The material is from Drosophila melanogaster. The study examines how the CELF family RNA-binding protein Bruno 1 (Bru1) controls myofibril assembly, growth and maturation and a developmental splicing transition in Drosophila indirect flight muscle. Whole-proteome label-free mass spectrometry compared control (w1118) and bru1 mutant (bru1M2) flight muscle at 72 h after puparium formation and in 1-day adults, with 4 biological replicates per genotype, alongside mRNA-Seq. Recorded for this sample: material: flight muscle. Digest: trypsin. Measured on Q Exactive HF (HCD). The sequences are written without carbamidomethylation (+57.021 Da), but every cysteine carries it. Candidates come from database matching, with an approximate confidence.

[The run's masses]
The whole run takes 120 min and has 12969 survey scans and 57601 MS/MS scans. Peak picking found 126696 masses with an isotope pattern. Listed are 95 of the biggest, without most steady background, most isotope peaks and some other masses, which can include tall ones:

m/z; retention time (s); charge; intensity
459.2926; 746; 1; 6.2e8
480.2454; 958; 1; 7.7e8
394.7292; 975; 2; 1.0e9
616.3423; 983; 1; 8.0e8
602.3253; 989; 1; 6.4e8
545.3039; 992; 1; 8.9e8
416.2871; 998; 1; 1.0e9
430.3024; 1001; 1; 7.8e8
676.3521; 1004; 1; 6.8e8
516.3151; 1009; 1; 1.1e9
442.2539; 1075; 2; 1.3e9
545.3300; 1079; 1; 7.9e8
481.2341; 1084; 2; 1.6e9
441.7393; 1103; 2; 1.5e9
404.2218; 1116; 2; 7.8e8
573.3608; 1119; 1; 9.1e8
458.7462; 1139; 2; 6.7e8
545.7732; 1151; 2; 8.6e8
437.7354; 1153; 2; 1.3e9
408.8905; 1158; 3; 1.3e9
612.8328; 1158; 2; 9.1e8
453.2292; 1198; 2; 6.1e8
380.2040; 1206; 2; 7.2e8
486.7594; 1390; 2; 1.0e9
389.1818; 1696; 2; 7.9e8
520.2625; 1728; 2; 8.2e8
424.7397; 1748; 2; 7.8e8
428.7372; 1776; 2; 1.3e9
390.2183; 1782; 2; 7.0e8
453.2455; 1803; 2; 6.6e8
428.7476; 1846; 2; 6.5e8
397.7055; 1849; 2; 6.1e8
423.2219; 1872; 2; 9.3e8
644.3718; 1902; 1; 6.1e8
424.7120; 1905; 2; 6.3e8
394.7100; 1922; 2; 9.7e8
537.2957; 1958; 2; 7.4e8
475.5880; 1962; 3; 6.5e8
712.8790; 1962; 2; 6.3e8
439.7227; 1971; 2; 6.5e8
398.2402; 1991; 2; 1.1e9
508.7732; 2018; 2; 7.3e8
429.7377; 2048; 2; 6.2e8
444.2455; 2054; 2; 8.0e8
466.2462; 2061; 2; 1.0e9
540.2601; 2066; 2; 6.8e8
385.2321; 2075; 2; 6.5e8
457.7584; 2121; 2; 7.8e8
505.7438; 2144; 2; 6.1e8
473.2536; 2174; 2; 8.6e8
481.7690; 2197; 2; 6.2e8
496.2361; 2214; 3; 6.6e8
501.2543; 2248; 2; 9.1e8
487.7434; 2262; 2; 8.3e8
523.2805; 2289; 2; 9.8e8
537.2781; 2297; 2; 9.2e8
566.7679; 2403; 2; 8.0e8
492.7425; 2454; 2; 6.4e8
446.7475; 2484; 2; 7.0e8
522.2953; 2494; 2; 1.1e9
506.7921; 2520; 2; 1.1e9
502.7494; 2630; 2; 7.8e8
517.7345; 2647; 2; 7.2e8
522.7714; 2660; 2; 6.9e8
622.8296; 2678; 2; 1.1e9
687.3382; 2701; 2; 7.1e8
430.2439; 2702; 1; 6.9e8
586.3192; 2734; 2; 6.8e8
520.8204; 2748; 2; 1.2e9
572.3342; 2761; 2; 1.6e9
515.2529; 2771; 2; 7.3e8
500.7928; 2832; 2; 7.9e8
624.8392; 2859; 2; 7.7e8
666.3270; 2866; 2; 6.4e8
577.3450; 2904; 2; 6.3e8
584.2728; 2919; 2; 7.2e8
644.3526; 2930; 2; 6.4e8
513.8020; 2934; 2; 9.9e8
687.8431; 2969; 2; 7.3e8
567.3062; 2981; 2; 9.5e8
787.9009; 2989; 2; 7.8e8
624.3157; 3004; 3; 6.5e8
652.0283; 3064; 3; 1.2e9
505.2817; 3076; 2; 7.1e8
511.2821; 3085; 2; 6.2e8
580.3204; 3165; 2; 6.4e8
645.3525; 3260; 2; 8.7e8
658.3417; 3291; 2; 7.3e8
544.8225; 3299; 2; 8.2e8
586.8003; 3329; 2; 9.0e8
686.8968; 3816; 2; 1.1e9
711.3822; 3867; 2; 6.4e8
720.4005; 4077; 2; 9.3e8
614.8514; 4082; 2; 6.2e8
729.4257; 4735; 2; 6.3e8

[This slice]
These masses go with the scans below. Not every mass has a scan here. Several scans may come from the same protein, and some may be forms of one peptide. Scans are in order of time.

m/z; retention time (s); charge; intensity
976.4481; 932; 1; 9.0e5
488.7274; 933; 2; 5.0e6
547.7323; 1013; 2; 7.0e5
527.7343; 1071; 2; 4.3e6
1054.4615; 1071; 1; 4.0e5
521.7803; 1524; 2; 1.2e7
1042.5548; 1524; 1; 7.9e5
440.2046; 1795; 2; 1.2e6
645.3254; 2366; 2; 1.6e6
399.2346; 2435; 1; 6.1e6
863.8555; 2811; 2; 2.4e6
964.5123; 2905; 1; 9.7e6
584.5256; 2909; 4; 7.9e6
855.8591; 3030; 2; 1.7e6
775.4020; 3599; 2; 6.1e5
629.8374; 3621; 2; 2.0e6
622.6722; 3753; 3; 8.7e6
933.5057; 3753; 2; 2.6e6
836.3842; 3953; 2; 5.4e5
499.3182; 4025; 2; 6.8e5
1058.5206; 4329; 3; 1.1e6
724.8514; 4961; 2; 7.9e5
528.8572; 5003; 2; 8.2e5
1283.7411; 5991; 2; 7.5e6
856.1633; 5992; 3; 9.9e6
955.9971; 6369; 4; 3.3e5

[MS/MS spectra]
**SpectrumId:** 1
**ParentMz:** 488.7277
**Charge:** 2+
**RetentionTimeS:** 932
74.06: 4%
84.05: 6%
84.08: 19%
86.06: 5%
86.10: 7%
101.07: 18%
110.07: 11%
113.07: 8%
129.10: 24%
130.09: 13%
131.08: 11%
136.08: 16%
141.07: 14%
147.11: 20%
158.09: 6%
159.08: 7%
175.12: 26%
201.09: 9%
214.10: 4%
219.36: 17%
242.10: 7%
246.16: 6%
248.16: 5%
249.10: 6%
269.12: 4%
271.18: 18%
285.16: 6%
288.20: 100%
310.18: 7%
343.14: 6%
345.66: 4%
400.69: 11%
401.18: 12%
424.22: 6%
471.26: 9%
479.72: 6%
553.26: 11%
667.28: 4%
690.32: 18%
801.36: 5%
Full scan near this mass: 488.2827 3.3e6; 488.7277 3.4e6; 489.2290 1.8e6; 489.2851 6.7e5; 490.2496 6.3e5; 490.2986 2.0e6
Top hit: GTQHENYK [99%]
Fragment annotation:
129.10 y1-H2O+
147.11 y1+
84.08 imm. K-NH3
101.07 imm. Q
690.32 y5+
136.08 imm. Y
141.07 b2-H2O+
130.09 y1-NH3+
401.18 y6-NH3++
110.07 imm. H
400.69 y6-H2O++
553.26 y4+
131.08 a2+
159.08 b2+
310.18 y2+
84.05 imm. E-H2O
424.22 y3+
479.72 precursor-H2O++
801.36 y6-NH3+
345.66 y5++
667.28 b6+
269.12 b3-H2O+
74.06 imm. T

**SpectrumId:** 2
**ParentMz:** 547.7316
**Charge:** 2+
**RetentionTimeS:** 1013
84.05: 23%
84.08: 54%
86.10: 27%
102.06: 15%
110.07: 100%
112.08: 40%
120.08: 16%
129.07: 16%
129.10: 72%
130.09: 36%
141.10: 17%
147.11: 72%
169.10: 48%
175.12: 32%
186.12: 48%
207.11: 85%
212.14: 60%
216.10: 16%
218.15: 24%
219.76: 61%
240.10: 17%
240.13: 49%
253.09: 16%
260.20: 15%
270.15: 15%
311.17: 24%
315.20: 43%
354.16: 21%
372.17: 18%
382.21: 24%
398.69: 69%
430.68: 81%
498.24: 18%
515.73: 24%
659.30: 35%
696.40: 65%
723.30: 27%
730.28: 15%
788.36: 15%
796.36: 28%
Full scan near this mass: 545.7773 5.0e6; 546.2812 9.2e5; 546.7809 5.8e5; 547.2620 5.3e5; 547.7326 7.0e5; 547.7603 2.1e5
Top hit: SFHDNEM[+15.9949]AK [99%]
Fragment annotation:
110.07 imm. H
207.11 a2+
430.68 y7++
129.10 y1-H2O+
147.11 y1+
398.69 y7-CH4SO++
84.08 imm. K-NH3
130.09 y1-NH3+
659.30 y6-CH4SO+
796.36 y7-CH4SO+
723.30 y6+
515.73 precursor-CH4SO++
218.15 y2+
84.05 imm. E-H2O
354.16 b3-H2O+
372.17 b3+
120.08 imm. F
730.28 b6+
102.06 imm. E

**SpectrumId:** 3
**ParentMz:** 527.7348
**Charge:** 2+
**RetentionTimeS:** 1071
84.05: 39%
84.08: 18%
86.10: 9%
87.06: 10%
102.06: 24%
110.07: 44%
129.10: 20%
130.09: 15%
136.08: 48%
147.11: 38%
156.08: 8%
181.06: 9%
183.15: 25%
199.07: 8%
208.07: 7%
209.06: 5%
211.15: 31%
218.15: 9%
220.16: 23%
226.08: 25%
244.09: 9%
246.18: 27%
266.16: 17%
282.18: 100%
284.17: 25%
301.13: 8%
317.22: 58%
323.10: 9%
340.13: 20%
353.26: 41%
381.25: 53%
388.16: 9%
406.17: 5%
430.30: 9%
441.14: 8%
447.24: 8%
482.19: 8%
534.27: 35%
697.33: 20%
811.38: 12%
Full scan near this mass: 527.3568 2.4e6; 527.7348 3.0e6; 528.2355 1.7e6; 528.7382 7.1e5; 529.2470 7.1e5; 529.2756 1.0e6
Top hit: ENNYSYHK [99%]
Fragment annotation:
136.08 imm. Y
110.07 imm. H
84.05 imm. E-H2O
147.11 y1+
534.27 y4+
284.17 y2+
226.08 b2-H2O+
102.06 a1+
340.13 b3-H2O+
697.33 y5+
129.10 y1-H2O+
84.08 imm. K-NH3
266.16 y2-H2O+
130.09 y1-NH3+
811.38 y6+
87.06 imm. N
244.09 b2+
388.16 int. SYH
447.24 y3+

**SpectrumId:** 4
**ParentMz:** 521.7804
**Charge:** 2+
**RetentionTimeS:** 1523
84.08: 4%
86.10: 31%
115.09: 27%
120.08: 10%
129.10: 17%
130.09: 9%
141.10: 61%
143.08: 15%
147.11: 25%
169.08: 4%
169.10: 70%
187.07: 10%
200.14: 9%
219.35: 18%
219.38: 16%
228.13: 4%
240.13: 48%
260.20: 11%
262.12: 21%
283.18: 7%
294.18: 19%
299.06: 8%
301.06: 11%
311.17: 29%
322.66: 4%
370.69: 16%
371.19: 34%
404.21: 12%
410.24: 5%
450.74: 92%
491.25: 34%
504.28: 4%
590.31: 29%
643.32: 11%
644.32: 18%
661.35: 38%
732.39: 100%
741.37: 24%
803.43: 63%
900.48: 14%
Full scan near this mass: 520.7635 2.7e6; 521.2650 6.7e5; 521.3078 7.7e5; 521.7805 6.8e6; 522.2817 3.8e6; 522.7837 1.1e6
Top hit: AAPAAAVSGAEK [99%]
Fragment annotation:
732.39 y8+
450.74 y10++
169.10 int. AP
803.43 y9+
141.10 int. AP-CO
240.13 b3+
661.35 y7+
491.25 y5+
311.17 b4+
590.31 y6+
115.09 a2+
147.11 y1+
644.32 y7-NH3+
129.10 y1-H2O+
143.08 b2+
900.48 y10+
404.21 y4+
130.09 y1-NH3+
283.18 a4+
410.24 int. PAAAV
84.08 imm. K-NH3
322.66 y7-NH3++

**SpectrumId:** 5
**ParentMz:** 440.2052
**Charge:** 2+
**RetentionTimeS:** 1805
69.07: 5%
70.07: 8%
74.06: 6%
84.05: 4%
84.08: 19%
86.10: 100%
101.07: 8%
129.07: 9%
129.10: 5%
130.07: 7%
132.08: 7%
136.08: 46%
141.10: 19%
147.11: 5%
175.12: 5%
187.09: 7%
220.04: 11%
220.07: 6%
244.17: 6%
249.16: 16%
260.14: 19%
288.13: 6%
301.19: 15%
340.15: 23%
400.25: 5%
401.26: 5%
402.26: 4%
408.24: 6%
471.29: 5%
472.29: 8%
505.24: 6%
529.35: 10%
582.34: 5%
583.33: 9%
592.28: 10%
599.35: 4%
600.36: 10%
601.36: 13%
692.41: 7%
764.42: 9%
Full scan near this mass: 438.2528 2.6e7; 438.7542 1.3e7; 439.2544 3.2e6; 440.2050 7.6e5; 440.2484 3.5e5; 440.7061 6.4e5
Top hit: TWSPCTK [90%]
Fragment annotation:
84.08 imm. K-NH3
260.14 a2+
592.28 y5+
70.07 imm. P
288.13 b2+
505.24 y4+
74.06 a1+
129.10 y1-H2O+
147.11 y1+

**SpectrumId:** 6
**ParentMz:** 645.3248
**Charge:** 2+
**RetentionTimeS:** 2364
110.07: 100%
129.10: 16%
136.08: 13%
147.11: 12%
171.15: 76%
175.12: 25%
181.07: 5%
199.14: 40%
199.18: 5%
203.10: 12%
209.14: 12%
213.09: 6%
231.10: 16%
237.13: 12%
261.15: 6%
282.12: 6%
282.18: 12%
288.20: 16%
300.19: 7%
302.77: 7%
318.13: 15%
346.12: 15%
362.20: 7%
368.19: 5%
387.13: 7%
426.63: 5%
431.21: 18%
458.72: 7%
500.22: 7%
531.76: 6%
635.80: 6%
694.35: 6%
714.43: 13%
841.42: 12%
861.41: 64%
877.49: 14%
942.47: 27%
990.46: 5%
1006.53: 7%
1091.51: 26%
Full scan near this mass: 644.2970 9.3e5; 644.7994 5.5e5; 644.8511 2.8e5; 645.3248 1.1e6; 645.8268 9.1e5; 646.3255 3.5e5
Top hit: VVTEPCELTNK [99%]
Fragment annotation:
171.15 a2+
861.41 y7+
199.14 b2+
1091.51 y9+
431.21 y7++
231.10 int. TE
129.10 y1-H2O+
147.11 y1+
203.10 int. TE-CO
282.18 b3-H2O+
362.20 y3+
387.13 int. EPC
300.19 b3+
500.22 int. PCEL
213.09 int. TE-H2O
261.15 y2+
990.46 y8+

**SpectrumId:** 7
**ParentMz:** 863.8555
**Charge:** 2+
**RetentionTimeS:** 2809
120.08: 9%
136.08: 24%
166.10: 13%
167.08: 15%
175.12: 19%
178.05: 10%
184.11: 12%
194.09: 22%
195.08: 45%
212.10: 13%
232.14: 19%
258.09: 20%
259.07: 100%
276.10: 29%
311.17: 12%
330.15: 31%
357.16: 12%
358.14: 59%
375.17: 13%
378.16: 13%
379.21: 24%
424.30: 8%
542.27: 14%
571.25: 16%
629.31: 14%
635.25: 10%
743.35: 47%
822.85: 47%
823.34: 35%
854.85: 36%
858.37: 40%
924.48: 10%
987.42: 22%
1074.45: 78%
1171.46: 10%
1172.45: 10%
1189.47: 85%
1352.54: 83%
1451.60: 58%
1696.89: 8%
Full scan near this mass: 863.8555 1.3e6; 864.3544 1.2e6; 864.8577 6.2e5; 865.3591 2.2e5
Top hit: QM[+15.9949]VYDSEDNSYFGR [99%]
Fragment annotation:
259.07 b2-NH3+
1189.47 y10+
1352.54 y11+
1074.45 y9+
358.14 b3-NH3+
1451.60 y12+
743.35 y6+
858.37 y7+
854.85 precursor-H2O++
276.10 b2+
136.08 imm. Y
379.21 y3+
987.42 y8+
258.09 b2-H2O+
175.12 y1+
232.14 y2+
629.31 y5+
542.27 y4+
378.16 int. VYD
375.17 b3+
212.10 b2-CH4SO+
311.17 b3-CH4SO+
357.16 b3-H2O+
1172.45 y10-NH3+
635.25 b5-H2O+
1171.46 y10-H2O+
120.08 imm. F

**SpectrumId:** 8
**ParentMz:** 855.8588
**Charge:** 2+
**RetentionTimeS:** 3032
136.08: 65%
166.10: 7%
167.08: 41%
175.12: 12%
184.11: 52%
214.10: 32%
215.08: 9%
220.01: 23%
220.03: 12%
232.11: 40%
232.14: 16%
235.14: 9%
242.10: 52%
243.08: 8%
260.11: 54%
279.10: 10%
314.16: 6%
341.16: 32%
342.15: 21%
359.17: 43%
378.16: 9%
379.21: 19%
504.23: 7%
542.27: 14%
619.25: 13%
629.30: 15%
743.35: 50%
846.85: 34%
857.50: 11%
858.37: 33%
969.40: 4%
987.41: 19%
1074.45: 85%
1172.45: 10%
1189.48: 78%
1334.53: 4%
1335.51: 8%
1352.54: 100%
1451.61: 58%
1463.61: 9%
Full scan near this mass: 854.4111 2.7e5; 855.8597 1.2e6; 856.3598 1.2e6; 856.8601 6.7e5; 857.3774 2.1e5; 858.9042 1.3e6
Against scan 7, the neutral mass is about 15.99 Da lighter. The peaks in common include that scan's y5+, y6+, y7+, y8+, y9+, y10+, y11+ and y12+. Moved by the same mass: scan 7's b2+ to 260.11, b3+ to 359.17.
Top hit: QMVYDSEDNSYFGR [99%]
Fragment annotation:
1352.54 y11+
1074.45 y9+
1189.48 y10+
136.08 imm. Y
1451.61 y12+
260.11 b2+
242.10 b2-H2O+
743.35 y6+
359.17 b3+
232.11 a2+
846.85 precursor-H2O++
858.37 y7+
341.16 b3-H2O+
342.15 b3-NH3+
379.21 y3+
987.41 y8+
232.14 y2+
629.30 y5+
542.27 y4+
619.25 b5-H2O+
175.12 y1+
1172.45 y10-NH3+
279.10 int. YD
378.16 int. VYD
1335.51 y11-NH3+
243.08 b2-NH3+
504.23 b4-H2O+
1334.53 y11-H2O+
969.40 y8-H2O+

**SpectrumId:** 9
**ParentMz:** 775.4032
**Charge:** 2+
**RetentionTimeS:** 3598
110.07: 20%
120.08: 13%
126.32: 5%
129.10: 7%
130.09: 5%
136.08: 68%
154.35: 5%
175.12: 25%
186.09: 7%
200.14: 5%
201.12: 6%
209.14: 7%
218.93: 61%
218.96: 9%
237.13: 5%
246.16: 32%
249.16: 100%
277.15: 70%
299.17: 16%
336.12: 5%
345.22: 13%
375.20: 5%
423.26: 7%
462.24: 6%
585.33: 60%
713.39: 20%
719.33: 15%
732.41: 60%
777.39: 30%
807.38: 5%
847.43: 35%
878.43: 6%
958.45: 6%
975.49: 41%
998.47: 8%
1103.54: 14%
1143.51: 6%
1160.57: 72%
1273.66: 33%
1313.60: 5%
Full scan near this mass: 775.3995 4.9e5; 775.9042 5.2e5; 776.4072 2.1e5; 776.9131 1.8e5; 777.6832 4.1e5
Top hit: IYLGQQDFPLEAR [99%]
Fragment annotation:
249.16 a2+
1160.57 y10+
277.15 b2+
136.08 imm. Y
585.33 y5+
732.41 y6+
975.49 y8+
847.43 y7+
1273.66 y11+
246.16 y2+
175.12 y1+
299.17 int. LGQ
1103.54 y9+
120.08 imm. F
186.09 int. GQ
958.45 y8-NH3+
462.24 int. YLGQ
375.20 y3+

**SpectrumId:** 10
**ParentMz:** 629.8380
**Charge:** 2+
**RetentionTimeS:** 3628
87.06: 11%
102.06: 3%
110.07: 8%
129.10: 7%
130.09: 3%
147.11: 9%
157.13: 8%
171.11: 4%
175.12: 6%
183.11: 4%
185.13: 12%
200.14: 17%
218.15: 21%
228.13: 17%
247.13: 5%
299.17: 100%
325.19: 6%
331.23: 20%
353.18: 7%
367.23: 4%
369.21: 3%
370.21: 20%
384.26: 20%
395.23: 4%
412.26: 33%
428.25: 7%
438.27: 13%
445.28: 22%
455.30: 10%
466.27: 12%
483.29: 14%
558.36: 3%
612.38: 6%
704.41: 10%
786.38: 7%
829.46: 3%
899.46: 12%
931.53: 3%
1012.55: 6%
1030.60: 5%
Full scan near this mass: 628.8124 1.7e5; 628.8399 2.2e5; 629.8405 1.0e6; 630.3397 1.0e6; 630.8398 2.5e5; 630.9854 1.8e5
Top hit: IGSVHYELLID [75%]
Fragment annotation:
899.46 b8+
110.07 imm. H
786.38 b7+
1012.55 b9+
247.13 y2+
171.11 b2+
102.06 imm. E

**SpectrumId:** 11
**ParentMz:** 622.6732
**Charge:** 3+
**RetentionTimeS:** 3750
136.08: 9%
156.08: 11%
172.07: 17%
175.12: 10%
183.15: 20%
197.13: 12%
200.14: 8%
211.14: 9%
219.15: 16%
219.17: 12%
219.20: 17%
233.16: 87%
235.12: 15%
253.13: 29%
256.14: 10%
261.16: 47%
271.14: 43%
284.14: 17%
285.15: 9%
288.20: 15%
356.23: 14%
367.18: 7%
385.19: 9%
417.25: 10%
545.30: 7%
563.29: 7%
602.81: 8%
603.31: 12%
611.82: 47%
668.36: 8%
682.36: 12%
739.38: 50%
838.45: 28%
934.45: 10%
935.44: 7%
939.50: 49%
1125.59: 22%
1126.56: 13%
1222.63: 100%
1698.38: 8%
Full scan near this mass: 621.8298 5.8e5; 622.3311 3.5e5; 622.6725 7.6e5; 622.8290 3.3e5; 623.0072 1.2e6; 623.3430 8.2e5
Top hit: IFVGNLPWTVGHQELR [99%]
Fragment annotation:
1222.63 y10+
233.16 a2+
739.38 y6+
939.50 y8+
611.82 y10++
261.16 b2+
271.14 int. VGN
838.45 y7+
1125.59 y9+
183.15 int. LP-CO
284.14 int. PW
172.07 int. GN
288.20 y2+
603.31 y10-NH3++
682.36 y5+
417.25 b4+
256.14 int. PW-CO
175.12 y1+
285.15 int. GNL
211.14 int. LP
385.19 int. PWT
668.36 y11++
602.81 y10-H2O++
367.18 int. PWT-H2O
545.30 y4+
563.29 y9++

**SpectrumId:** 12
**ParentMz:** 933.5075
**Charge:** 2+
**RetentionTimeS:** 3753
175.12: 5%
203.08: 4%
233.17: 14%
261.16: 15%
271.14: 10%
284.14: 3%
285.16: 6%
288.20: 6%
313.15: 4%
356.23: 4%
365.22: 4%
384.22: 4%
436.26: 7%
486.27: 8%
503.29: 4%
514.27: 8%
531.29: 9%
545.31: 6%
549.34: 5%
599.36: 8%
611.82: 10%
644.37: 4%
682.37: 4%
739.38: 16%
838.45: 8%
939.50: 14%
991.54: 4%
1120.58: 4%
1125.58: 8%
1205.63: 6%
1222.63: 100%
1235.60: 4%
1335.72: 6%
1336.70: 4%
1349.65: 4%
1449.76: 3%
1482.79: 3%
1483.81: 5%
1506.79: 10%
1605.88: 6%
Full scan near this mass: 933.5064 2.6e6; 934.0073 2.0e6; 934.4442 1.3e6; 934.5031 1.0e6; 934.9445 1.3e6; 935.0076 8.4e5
The same neutral mass as scan 11, at another charge and at about the same time. The peaks in common include scan 11's y4+, y5+, y6+, y7+, y8+, y9+, y10+ and y10++.
Top hit: IFVGNLPWTVGHQELR [99%]
Fragment annotation:
1222.63 y10+
739.38 y6+
261.16 b2+
233.17 a2+
939.50 y8+
1506.79 y13+
271.14 int. VGN
611.82 y10++
531.29 b5+
1125.58 y9+
514.27 b5-NH3+
838.45 y7+
1335.72 y11+
285.16 int. GNL
288.20 y2+
545.31 y4+
175.12 y1+
644.37 b6+
682.37 y5+
384.22 int. VGNL
503.29 a5+
284.14 int. PW
1449.76 b13+
Likely also present: MATSGANDEDEVVIAAFK (2+, m/z 934.44): b2+ 203.08, y3+ 365.22, y4+ 436.26, y5+ 549.34, y10+ 1120.58

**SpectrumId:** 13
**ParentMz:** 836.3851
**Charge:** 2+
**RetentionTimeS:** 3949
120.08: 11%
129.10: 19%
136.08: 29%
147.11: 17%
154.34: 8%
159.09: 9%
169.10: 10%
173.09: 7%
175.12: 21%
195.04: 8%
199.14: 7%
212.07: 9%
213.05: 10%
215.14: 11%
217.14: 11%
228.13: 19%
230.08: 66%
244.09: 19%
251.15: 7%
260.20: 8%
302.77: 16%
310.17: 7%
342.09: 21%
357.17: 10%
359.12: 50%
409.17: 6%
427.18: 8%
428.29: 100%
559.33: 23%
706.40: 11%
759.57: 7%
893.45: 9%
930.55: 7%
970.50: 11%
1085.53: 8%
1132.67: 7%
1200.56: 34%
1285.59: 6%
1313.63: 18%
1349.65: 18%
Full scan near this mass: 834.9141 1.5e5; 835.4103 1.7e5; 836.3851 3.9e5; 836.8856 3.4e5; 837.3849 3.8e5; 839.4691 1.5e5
Top hit: DNEIDDTYFMPALK [99%]
Fragment annotation:
428.29 y4+
230.08 b2+
359.12 b3+
1200.56 y10+
136.08 imm. Y
559.33 y5+
342.09 b3-NH3+
244.09 int. NE
129.10 y1-H2O+
1313.63 y11+
147.11 y1+
706.40 y6+
970.50 y8+
120.08 imm. F
357.17 int. NEI
213.05 b2-NH3+
169.10 int. PA
212.07 b2-H2O+
1085.53 y9+
260.20 y2+

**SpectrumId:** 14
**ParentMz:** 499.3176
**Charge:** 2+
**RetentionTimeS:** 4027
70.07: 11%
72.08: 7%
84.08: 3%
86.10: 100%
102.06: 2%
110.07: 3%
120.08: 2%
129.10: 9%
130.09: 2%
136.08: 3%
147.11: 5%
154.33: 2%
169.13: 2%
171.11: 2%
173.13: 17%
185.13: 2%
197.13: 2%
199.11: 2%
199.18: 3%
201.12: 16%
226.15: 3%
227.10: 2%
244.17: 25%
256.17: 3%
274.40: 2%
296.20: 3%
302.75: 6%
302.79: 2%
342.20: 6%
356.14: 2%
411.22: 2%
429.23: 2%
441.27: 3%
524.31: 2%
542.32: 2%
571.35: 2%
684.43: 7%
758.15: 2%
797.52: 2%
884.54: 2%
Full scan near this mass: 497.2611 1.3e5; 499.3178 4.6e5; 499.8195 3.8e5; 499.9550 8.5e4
Top hit: ISILDIVPK [99%]
Fragment annotation:
86.10 imm. L/I
244.17 y2+
173.13 a2+
201.12 b2+
70.07 imm. P
129.10 y1-H2O+
72.08 imm. V
684.43 y6+
342.20 int. ILD
147.11 y1+
296.20 b3-H2O+
84.08 imm. K-NH3
226.15 y2-H2O+
797.52 y7+
542.32 b5+
571.35 y5+
197.13 int. VP
169.13 int. VP-CO
884.54 y8+
130.09 y1-NH3+
524.31 b5-H2O+

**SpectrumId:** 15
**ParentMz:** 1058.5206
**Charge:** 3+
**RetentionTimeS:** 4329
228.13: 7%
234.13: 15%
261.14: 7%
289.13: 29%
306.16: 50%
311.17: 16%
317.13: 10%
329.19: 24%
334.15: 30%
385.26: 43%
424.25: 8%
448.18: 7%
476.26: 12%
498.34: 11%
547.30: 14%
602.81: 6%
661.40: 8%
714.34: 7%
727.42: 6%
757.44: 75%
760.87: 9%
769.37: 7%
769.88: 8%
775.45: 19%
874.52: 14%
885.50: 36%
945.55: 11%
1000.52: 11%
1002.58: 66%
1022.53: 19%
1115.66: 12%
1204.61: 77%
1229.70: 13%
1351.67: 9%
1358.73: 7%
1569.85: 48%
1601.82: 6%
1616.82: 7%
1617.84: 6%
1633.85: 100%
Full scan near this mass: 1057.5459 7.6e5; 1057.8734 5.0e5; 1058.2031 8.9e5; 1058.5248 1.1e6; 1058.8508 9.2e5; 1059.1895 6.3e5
Top hit: LNTIWVSCEGENPADQENIGAVNYLPIR picked at isotope +1 [95%]
Fragment annotation:
1002.58 y9+
385.26 y3+
329.19 b3+
775.45 y6+
311.17 b3-H2O+
874.52 y7+
1229.70 y11+
1115.66 y10+
945.55 y8+
498.34 y4+
424.25 b4-H2O+
661.40 y5+
1358.73 y12+
228.13 b2+
727.42 b6+
1601.82 y14+

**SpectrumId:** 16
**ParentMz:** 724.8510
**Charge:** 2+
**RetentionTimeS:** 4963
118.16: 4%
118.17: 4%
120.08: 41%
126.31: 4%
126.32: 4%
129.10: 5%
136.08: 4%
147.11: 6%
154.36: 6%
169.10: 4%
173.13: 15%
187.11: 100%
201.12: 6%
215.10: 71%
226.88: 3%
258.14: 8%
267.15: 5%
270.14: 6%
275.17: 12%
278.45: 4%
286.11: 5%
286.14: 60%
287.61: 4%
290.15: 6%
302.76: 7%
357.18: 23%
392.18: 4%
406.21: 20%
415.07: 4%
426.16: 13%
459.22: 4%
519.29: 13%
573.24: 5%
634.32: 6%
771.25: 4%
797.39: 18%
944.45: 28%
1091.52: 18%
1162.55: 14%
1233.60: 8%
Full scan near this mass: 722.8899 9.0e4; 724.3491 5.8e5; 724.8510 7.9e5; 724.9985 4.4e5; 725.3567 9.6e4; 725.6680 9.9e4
Top hit: DVAAFFYDLMQK picked at isotope +1 [99%]
Fragment annotation:
187.11 a2+
215.10 b2+
286.14 b3+
120.08 imm. F
944.45 y7+
357.18 b4+
406.21 y3+
1091.52 y8+
797.39 y6+
1162.55 y9+
519.29 y4+
275.17 y2+
1233.60 y10+
258.14 a3+
147.11 y1+
290.15 int. AAF
634.32 y5+
129.10 y1-H2O+
573.24 int. FFYD
392.18 int. YDL
136.08 imm. Y

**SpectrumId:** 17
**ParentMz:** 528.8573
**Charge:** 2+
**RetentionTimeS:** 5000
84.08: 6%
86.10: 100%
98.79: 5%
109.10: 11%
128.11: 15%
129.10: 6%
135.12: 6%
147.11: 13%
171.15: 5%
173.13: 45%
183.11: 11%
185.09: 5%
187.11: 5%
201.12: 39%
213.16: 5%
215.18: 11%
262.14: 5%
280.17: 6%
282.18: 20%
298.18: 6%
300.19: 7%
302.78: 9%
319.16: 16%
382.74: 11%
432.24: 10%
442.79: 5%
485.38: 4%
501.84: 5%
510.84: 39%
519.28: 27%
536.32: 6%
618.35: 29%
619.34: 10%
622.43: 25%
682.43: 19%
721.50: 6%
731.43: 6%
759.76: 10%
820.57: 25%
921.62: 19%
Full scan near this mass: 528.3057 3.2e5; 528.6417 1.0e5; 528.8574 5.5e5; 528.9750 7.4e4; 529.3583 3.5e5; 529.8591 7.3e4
Top hit: no confident match
Part of the spectrum fits: VDPSIIGGLIVSIGDK (3+, m/z 528.31): y1+ 147.11, y2+ 262.14, y3+ 319.16, y4+ 432.24, y5+ 519.28, y6+ 618.35, y7+ 731.43

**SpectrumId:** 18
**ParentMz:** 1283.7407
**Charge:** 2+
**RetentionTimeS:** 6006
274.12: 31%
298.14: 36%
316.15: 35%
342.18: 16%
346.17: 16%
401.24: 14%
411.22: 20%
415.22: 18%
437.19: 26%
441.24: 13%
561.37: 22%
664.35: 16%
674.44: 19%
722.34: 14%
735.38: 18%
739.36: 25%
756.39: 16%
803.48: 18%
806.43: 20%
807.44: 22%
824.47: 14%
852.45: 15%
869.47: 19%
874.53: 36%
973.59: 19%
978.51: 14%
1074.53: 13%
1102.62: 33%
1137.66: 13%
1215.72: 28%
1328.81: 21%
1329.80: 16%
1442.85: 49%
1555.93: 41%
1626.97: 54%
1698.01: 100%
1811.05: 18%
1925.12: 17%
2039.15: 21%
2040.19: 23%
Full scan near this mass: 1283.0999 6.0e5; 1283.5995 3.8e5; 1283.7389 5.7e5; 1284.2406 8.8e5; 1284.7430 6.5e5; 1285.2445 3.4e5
Top hit: LDSIVNNIAALNLLEVAELSTLLK [99%]
Fragment annotation:
1698.01 y16+
1626.97 y15+
1442.85 y13+
1555.93 y14+
874.53 y8+
298.14 b3-H2O+
316.15 b3+
1102.62 y10+
1215.72 y11+
739.36 b7-NH3+
561.37 y5+
1328.81 y12+
2039.15 y19+
411.22 b4-H2O+
674.44 y6+
973.59 y9+
869.47 b8+
803.48 y7+
415.22 int. DSIV
1925.12 y18+
342.18 int. NNI
756.39 b7+
852.45 b8-NH3+
441.24 int. IVNN
Likely also present: LCYVALDFEQEM[+15.9949]ATAAASTSLEK (2+, m/z 1282.60): b2+ 274.12, b3+ 437.19, y6+ 664.35, y7+ 735.38, y8+ 806.43, y10+ 978.51

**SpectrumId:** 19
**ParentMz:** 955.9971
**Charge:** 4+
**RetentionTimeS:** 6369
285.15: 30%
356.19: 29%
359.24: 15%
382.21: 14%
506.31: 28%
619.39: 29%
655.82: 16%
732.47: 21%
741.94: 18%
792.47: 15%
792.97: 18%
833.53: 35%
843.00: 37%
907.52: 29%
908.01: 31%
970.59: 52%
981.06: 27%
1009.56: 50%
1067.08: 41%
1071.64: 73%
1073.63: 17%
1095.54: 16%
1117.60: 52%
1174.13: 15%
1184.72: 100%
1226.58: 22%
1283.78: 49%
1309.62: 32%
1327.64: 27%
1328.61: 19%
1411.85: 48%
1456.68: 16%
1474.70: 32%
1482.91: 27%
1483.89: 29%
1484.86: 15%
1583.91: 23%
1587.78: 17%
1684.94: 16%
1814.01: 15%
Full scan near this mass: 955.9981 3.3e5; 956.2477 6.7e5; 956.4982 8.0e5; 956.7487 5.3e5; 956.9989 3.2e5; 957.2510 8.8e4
Top hit: GLNAAELTSHTMTFLTDGFETTAQVLTHTLLFLAR [99%]
Fragment annotation:
1184.72 y10+
1071.64 y9+
970.59 y8+
1117.60 y20++
1009.56 y18++
1283.78 y11+
1411.85 y12+
1067.08 y19++
843.00 y15++
833.53 y7+
1309.62 b13-H2O+
1474.70 b14+
285.15 b3+
907.52 y16++
356.19 b4+
619.39 y5+
506.31 y4+
1327.64 b13+
1482.91 y13+
981.06 y17++
1583.91 y14+
1226.58 b12+
732.47 y6+
741.94 y13++
792.97 y14++ M+1
1587.78 b15+
655.82 b13-NH3++
1095.54 b11+
1456.68 b14-H2O+
1174.13 y21++
359.24 y3+
1814.01 y16+
792.47 y14++

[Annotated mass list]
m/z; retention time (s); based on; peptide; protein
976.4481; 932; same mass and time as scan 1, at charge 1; GTQHENYK; nrv2
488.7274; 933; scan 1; GTQHENYK; nrv2
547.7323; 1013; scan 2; SFHDNEM[+15.9949]AK; Cyp28d1
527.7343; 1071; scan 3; ENNYSYHK; nrv2
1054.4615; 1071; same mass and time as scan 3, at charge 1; ENNYSYHK; nrv2
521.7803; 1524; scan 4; AAPAAAVSGAEK; mRpL12
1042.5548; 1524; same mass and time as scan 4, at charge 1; AAPAAAVSGAEK; mRpL12
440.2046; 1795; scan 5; TWSPCTK; nrv2
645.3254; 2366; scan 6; VVTEPCELTNK; Cyp28d1
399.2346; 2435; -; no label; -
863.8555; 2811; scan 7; QM[+15.9949]VYDSEDNSYFGR; nrv2
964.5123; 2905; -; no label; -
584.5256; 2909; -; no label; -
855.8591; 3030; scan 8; QMVYDSEDNSYFGR; nrv2
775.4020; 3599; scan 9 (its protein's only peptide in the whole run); IYLGQQDFPLEAR; Nepl21 (rests on one peptide)
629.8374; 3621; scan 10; IGSVHYELLID (uncertain); nrv2, if the peptide is right
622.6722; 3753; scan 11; IFVGNLPWTVGHQELR; GM17572p (C4IXV9)
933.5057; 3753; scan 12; IFVGNLPWTVGHQELR; GM17572p (C4IXV9)
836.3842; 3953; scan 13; DNEIDDTYFMPALK; Cyp28d1
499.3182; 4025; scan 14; ISILDIVPK; Fbp
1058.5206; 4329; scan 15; LNTIWVSCEGENPADQENIGAVNYLPIR picked at isotope +1; nrv2
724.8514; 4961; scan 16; DVAAFFYDLMQK picked at isotope +1; Cyp28d1
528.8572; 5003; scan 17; no label; -
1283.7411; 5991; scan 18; LDSIVNNIAALNLLEVAELSTLLK; mRpL12
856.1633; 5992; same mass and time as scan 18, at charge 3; LDSIVNNIAALNLLEVAELSTLLK; mRpL12
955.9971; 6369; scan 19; GLNAAELTSHTMTFLTDGFETTAQVLTHTLLFLAR; Cyp28d1

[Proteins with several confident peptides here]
- Scans 1, 3, 5, 7, 8 and 15: 5 peptides of Sodium/potassium-transporting ATPase subunit beta-2 (nrv2, Q24048). These scans cover residues 30-43, 117-124, 171-185 and 234-261 of its 323 residues. Scan 10 may belong here too.
- Scans 2, 6, 13, 16 and 19: 5 peptides of Probable cytochrome P450 28d1 (Cyp28d1, Q9VMT5). These scans cover residues 102-110, 250-261, 290-324, 372-382 and 478-491 of its 502 residues.
- Scans 4 and 18: 2 peptides of GM03767p (mRpL12, Q9VSR5). These scans cover residues 24-35 and 52-75 of its 182 residues.